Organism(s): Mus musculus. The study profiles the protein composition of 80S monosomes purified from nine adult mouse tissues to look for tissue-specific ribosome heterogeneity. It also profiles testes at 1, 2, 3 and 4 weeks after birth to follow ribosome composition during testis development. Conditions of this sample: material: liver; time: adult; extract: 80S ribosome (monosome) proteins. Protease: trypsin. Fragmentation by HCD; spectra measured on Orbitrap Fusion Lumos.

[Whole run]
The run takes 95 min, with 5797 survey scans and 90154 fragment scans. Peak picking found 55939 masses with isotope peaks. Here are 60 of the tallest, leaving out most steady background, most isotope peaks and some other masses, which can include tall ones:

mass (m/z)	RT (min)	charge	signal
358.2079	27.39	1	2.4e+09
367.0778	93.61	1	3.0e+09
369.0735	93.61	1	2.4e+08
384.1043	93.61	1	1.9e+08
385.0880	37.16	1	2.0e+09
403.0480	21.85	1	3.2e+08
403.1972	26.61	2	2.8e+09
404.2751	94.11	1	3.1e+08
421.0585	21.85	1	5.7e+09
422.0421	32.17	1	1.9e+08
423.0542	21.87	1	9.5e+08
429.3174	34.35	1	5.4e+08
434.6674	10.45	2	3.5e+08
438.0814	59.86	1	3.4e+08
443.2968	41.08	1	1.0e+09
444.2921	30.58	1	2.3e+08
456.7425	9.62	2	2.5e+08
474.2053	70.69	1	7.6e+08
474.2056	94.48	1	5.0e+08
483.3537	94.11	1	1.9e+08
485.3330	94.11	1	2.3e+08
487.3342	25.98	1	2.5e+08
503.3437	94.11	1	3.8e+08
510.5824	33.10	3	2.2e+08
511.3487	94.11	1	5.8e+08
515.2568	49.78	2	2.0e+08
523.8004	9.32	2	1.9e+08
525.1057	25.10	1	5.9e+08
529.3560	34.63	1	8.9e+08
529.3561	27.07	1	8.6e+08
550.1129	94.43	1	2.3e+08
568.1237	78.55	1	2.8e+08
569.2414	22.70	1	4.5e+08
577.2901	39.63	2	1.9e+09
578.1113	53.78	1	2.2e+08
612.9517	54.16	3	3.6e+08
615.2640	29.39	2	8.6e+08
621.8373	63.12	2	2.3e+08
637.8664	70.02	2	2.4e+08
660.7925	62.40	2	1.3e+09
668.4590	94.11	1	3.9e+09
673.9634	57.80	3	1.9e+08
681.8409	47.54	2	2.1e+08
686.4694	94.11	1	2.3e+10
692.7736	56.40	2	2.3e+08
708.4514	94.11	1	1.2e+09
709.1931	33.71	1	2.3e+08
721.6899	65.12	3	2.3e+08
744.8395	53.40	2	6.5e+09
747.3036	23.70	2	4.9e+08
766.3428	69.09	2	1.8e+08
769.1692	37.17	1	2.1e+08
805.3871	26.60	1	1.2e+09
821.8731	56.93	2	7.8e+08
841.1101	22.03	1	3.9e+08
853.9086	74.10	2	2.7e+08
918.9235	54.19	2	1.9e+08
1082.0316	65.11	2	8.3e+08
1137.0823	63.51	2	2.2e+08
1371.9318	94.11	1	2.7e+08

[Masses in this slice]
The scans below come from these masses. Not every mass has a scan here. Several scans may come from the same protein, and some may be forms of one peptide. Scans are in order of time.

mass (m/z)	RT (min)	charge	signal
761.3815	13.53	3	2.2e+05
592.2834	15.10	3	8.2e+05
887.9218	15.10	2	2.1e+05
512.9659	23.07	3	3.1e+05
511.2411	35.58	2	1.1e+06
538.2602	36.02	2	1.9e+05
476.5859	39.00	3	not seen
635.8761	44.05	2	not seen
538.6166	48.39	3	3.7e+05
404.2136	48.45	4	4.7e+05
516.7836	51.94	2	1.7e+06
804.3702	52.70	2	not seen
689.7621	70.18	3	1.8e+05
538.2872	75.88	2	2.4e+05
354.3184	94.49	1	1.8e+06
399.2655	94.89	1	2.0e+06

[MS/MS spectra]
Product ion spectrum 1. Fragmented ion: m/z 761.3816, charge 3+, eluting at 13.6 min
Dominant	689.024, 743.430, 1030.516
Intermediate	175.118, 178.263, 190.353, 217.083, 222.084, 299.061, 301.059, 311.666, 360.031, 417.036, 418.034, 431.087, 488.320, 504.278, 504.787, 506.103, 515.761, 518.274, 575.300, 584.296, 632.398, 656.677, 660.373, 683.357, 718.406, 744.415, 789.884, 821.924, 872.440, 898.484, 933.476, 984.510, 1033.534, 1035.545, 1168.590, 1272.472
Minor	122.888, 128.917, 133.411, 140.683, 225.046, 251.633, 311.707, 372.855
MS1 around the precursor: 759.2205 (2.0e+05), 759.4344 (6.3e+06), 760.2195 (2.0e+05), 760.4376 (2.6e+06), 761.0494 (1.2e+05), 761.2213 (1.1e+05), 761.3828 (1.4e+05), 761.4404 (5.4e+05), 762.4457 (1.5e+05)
First choice: TDPPKTHVTHHPGSEGDVTLR at M+1 - 90%
Identified fragments:
175.12: y1+
217.08: b2+
311.67: b6-H2O++
488.32: y4+
515.76: y10++
584.30: y11++
656.68: y18+++
660.37: y6+
689.02: y19+++
933.48: y9+
984.51: y18++
1030.52: y10+

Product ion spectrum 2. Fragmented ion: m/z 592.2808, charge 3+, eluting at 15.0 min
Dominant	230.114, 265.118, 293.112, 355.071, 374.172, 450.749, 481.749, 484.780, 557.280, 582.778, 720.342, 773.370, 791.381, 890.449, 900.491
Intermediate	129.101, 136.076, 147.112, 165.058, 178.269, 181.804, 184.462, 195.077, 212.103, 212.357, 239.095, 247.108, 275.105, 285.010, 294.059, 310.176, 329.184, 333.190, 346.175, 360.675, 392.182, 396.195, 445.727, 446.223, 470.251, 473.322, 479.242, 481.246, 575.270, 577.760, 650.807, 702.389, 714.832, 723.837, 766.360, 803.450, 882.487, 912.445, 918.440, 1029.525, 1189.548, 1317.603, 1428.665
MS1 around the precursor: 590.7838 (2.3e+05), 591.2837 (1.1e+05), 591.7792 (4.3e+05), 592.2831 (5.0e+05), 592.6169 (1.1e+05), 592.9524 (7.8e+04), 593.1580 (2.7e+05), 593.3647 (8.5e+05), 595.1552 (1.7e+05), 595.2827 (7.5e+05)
First choice: TQVEQC(+57.02)EPTNDAVRK - 99%
Identified fragments:
129.10: y1-H2O+
147.11: y1+
212.10: b2-H2O+
230.11: b2+
329.18: b3+
450.75: y8++
473.32: y4+
650.81: y11-NH3++
702.39: y6+
714.83: y12-H2O++
723.84: y12++
773.37: y13++
803.45: y7+
882.49: y8-H2O+
900.49: y8+
1029.53: y9+
1189.55: y10+
1317.60: y11+
1428.67: y12-H2O+

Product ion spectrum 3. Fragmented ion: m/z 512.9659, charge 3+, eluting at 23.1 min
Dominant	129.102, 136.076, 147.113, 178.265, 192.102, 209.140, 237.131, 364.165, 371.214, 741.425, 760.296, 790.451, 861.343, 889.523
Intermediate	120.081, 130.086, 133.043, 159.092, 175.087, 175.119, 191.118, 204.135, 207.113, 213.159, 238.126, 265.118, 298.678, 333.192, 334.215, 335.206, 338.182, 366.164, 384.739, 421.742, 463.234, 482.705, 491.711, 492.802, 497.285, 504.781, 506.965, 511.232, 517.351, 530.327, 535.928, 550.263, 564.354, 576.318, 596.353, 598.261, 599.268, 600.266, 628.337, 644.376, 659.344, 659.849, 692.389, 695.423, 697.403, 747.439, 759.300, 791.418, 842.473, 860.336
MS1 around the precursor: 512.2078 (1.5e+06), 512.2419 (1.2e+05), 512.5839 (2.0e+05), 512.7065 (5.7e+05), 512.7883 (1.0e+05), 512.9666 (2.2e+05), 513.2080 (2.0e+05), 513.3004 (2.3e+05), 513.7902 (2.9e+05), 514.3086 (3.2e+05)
First choice: RKPDVVTPNGLNVK - 99%
Identified fragments:
129.10: y1-H2O+
130.09: y1-NH3+
147.11: y1+
298.68: b5++
371.21: y7++
421.74: y8++
497.29: b4+
506.97: prec-H2O+++
530.33: y5+
596.35: b5+
644.38: y6+
695.42: b6+
741.43: y7+
842.47: y8+

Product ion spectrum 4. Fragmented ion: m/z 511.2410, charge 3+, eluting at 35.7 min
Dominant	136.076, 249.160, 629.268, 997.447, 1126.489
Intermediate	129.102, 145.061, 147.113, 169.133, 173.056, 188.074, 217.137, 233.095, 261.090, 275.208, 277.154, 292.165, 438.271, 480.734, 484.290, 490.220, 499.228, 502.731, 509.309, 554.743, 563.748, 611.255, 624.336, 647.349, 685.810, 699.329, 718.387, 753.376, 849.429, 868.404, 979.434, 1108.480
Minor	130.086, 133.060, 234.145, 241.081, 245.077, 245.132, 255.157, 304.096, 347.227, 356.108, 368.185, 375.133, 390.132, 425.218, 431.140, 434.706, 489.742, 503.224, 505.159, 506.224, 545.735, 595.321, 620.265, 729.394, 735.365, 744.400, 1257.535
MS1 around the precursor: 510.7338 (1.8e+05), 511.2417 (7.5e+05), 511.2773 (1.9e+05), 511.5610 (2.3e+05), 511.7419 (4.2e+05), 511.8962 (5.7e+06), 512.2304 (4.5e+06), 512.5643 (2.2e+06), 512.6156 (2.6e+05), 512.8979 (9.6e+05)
First choice: SKYEM(+15.99)AAEAEMKK - 65%; other - 35%
Identified fragments:
129.10: y1-H2O+
130.09: y1-NH3+
136.08: Imm-Y
147.11: y1+
275.21: y2+
368.19: y6++
490.22: b9-H2O++
499.23: b9++
554.74: b10-H2O++
563.75: b10++
620.27: b11-H2O++
629.27: b11++
735.37: y6+
979.43: b9-H2O+
997.45: b9+
1108.48: b10-H2O+
1126.49: b10+
1257.54: b11+

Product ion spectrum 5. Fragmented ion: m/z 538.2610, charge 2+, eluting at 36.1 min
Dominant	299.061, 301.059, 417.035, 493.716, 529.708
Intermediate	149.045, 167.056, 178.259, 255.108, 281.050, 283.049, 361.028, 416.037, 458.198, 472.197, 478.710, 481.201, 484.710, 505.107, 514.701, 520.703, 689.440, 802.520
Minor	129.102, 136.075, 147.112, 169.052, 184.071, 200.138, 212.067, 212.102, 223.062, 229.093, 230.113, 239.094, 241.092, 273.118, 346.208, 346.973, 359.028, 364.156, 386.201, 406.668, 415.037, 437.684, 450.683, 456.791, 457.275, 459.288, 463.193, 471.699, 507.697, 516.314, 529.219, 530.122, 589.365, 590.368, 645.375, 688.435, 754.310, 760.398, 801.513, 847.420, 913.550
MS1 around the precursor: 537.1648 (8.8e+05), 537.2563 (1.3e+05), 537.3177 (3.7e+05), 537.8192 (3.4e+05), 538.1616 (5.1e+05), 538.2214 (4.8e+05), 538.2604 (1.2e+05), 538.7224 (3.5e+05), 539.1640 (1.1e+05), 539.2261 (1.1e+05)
First choice: NNSDWLQAK - 90%
Identified fragments:
129.10: y1-H2O+
147.11: y1+
200.14: y2-H2O+
212.07: b2-NH3+
229.09: b2+
346.21: y3+
459.29: y4+
645.38: y5+
760.40: y6+
847.42: y7+

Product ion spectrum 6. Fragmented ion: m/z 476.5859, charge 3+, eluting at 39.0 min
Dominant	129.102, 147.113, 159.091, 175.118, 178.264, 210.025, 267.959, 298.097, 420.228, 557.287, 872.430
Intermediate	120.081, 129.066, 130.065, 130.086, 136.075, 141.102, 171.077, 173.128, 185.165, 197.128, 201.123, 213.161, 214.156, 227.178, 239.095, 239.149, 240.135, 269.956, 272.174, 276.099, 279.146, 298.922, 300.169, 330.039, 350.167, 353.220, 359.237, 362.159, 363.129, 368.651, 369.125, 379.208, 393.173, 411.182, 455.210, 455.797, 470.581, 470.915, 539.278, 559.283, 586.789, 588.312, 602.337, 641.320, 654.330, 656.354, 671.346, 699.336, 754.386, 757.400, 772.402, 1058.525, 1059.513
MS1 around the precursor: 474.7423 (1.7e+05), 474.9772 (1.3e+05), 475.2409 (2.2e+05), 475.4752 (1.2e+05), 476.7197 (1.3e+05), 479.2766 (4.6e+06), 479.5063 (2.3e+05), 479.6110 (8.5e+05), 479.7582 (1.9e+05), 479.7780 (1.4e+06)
First choice: KQLWDTVHC(+57.02)LK - 99%
Identified fragments:
120.08: b2-H2O++
129.10: y1-H2O+
130.09: y1-NH3+
147.11: y1+
159.09: Imm-W
173.13: int TV-CO
201.12: int TV
239.15: b2-H2O+
240.14: b2-NH3+
272.17: int LW-CO
279.15: y4++
298.10: int HC(+57.02)
300.17: int LW
353.22: b3-NH3+
379.21: y6++
411.18: int HC(+57.02)L
420.23: y3+
470.58: prec-H2O+++
470.92: prec-NH3+++
539.28: y4-H2O+
557.29: y4+
641.32: b10++
654.33: b5-NH3+
656.35: y5+
671.35: b5+
754.39: b6-H2O+
757.40: y6+
772.40: b6+
872.43: y7+
1058.53: y8+

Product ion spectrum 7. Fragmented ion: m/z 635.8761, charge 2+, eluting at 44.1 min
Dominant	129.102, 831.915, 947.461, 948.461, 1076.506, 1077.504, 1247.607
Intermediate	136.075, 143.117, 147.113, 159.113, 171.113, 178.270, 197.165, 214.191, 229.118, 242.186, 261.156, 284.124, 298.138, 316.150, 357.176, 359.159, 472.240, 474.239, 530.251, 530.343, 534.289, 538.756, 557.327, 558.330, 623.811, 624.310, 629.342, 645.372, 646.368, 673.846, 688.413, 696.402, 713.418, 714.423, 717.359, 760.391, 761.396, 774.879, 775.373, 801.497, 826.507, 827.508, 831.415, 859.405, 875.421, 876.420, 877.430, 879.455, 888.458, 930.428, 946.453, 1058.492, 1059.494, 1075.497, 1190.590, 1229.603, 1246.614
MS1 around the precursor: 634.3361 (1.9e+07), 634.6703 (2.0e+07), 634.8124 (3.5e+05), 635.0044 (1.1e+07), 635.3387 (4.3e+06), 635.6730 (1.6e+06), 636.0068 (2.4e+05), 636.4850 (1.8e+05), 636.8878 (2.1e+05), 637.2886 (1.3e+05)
First choice: SKVELKSVQPR - 45%; KSVELKSVQPR - 10%; other - 45%
Two adjacent residues could be the other way round.
Identified fragments under the best match:
557.33: b5+
696.40: y6-H2O+
714.42: y6+
827.51: y7+
Likely co-fragmented peptide: KILDSVGIEADDDRLNK (3+, m/z 634.33): y1+ 147.11, b2+ 242.19, y2+ 261.16, y4+ 530.34, y5+ 645.37, b7+ 713.42, y6+ 760.39, b8+ 826.51, y7+ 875.42, y8+ 946.45, y9+ 1075.50

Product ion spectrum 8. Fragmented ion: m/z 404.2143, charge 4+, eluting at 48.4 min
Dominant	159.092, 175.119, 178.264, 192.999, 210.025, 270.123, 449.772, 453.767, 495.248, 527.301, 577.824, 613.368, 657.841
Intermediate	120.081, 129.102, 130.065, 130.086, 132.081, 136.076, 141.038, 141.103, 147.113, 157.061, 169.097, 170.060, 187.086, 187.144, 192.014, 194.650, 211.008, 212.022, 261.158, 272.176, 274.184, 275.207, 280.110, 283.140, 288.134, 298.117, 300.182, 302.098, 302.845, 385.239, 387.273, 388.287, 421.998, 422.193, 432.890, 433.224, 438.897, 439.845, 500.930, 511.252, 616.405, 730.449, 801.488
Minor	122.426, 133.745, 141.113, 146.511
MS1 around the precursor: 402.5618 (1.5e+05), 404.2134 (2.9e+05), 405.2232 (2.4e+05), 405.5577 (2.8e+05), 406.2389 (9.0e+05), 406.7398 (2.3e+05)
First choice: LWC(+57.02)TFHRPELVR - 99%
Identified fragments:
120.08: Imm-F
159.09: Imm-W
175.12: y1+
272.18: a2+
274.18: y2+
302.85: y7+++
385.24: y6++
387.27: y3+
438.90: y10+++
453.77: y7++
500.93: y11+++
527.30: y8++
577.82: y9++
613.37: y5+
657.84: y10++

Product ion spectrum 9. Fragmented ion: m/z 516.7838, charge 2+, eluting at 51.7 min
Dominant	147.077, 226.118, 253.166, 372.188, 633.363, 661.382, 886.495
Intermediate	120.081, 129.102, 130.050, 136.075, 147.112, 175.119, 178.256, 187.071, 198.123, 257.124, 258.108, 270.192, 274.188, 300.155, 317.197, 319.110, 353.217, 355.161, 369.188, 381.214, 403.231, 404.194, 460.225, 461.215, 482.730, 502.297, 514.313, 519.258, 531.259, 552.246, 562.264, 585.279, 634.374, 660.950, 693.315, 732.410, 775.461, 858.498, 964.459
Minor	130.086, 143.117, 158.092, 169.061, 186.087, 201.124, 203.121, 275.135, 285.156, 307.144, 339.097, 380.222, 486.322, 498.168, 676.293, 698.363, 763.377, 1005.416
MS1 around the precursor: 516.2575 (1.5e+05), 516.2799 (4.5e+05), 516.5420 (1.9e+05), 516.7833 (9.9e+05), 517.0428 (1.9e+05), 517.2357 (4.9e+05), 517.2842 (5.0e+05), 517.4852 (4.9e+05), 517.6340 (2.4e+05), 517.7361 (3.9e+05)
First choice: IRPFFPQQ - 99%
Identified fragments:
120.08: Imm-F
130.05: y1-NH3+
147.08: y1+
198.12: int PQ-CO
226.12: int PQ
253.17: b2-NH3+
257.12: y2-H2O+
258.11: y2-NH3+
270.19: b2+
275.14: y2+
355.16: y3-NH3+
372.19: y3+
486.32: a4+
514.31: b4+
519.26: y4+
661.38: b5+
763.38: y6+
858.50: a7+
886.50: b7+

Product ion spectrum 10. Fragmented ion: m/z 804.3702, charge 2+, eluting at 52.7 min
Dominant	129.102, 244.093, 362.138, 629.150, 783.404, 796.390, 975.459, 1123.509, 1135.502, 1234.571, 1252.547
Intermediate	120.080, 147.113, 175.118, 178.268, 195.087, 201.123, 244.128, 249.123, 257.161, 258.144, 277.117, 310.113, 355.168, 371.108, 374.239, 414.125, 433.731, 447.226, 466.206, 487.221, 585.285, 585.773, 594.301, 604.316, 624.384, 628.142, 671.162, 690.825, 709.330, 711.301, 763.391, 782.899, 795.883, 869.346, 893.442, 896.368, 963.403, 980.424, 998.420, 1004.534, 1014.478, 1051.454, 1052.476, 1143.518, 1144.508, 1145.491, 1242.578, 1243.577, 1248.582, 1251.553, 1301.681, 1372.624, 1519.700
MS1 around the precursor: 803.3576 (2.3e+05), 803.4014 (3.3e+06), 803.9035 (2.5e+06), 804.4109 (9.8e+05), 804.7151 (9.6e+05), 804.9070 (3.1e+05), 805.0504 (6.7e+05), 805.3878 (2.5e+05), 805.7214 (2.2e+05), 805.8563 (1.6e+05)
First choice: unassigned

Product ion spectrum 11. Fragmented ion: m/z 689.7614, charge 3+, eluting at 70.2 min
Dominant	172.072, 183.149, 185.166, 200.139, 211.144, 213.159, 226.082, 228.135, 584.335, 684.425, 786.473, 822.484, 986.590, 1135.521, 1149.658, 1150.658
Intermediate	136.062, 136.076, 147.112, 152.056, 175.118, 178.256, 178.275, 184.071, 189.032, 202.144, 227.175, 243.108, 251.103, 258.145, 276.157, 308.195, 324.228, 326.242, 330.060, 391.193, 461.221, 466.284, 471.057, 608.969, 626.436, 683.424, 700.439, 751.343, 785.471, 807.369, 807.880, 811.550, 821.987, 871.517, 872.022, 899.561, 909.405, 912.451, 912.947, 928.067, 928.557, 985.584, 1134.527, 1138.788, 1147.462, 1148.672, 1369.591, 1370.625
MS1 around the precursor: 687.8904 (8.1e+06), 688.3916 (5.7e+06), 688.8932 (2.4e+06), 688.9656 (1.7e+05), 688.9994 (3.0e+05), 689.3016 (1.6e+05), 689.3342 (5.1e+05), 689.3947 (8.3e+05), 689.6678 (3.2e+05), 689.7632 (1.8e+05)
First choice: VLLVGADNFTLLGKPLLRK - 90%
Identified fragments:
147.11: y1+
185.17: a2+
200.14: y3-NH3++
213.16: b2+
326.24: b3+
626.44: y5+
700.44: y12++
811.55: y7+
821.99: y15++
822.48: y15++ isotope
871.52: y16++
928.07: y17++

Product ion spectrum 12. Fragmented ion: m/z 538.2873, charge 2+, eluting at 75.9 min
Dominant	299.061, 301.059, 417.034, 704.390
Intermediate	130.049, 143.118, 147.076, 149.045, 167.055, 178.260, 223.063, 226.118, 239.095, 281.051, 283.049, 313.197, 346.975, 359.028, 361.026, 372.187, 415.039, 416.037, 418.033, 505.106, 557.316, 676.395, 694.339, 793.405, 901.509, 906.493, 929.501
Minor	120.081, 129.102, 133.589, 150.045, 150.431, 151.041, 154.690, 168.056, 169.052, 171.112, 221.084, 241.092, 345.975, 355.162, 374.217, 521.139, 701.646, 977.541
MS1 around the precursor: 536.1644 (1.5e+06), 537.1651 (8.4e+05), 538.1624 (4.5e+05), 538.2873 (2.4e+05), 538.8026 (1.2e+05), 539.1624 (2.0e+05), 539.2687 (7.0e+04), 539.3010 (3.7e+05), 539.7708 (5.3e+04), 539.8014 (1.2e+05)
Relative to scan 9, this peptide measures about 43.01 Da heavier. The peaks in common include scan 9's y1+ and y3+. Moved by the same mass: that scan's b2+ to 313.20, b4+ to 557.32, b5+ to 704.39, b7+ to 929.50.
First choice: (+43.01)-IRPFFPQQ - 75%; other - 25%
Identified fragments:
120.08: Imm-F
129.10: a1+
130.05: y1-NH3+
147.08: y1+
313.20: b2+
355.16: y3-NH3+
372.19: y3+
557.32: b4+
676.40: a5+
704.39: b5+
929.50: b7+

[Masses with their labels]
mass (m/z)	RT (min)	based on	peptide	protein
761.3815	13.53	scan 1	TDPPKTHVTHHPGSEGDVTLR at M+1	H2-Q10
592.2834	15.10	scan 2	TQVEQC(+57.02)EPTNDAVRK	Gys2
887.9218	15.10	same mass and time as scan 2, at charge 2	TQVEQC(+57.02)EPTNDAVRK	Gys2
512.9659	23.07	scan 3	RKPDVVTPNGLNVK	Gys2
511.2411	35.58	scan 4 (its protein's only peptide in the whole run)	SKYEM(+15.99)AAEAEMKK (uncertain)	Rfc1, if the peptide is right (rests on one peptide)
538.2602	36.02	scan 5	NNSDWLQAK	Nudt12
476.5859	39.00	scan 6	KQLWDTVHC(+57.02)LK	Gys2
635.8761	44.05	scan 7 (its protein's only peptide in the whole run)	SKVELKSVQPR (only a guess)	Mtus2, if the peptide is right (rests on one peptide)
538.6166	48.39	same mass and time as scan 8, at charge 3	LWC(+57.02)TFHRPELVR	Akr1c19
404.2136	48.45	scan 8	LWC(+57.02)TFHRPELVR	Akr1c19
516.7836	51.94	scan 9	IRPFFPQQ	Fgb
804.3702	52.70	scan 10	not assigned	-
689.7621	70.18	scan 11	VLLVGADNFTLLGKPLLRK	Mrpl21
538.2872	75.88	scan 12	(+43.01)-IRPFFPQQ (uncertain)	Fgb, if the peptide is right
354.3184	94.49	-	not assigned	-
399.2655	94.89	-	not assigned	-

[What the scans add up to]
- Scans 2, 3 and 6: 3 peptides of Glycogen [starch] synthase, liver (Gys2, Q8VCB3). These scans cover residues 76-90, 272-285 and 387-397 of its 704 residues.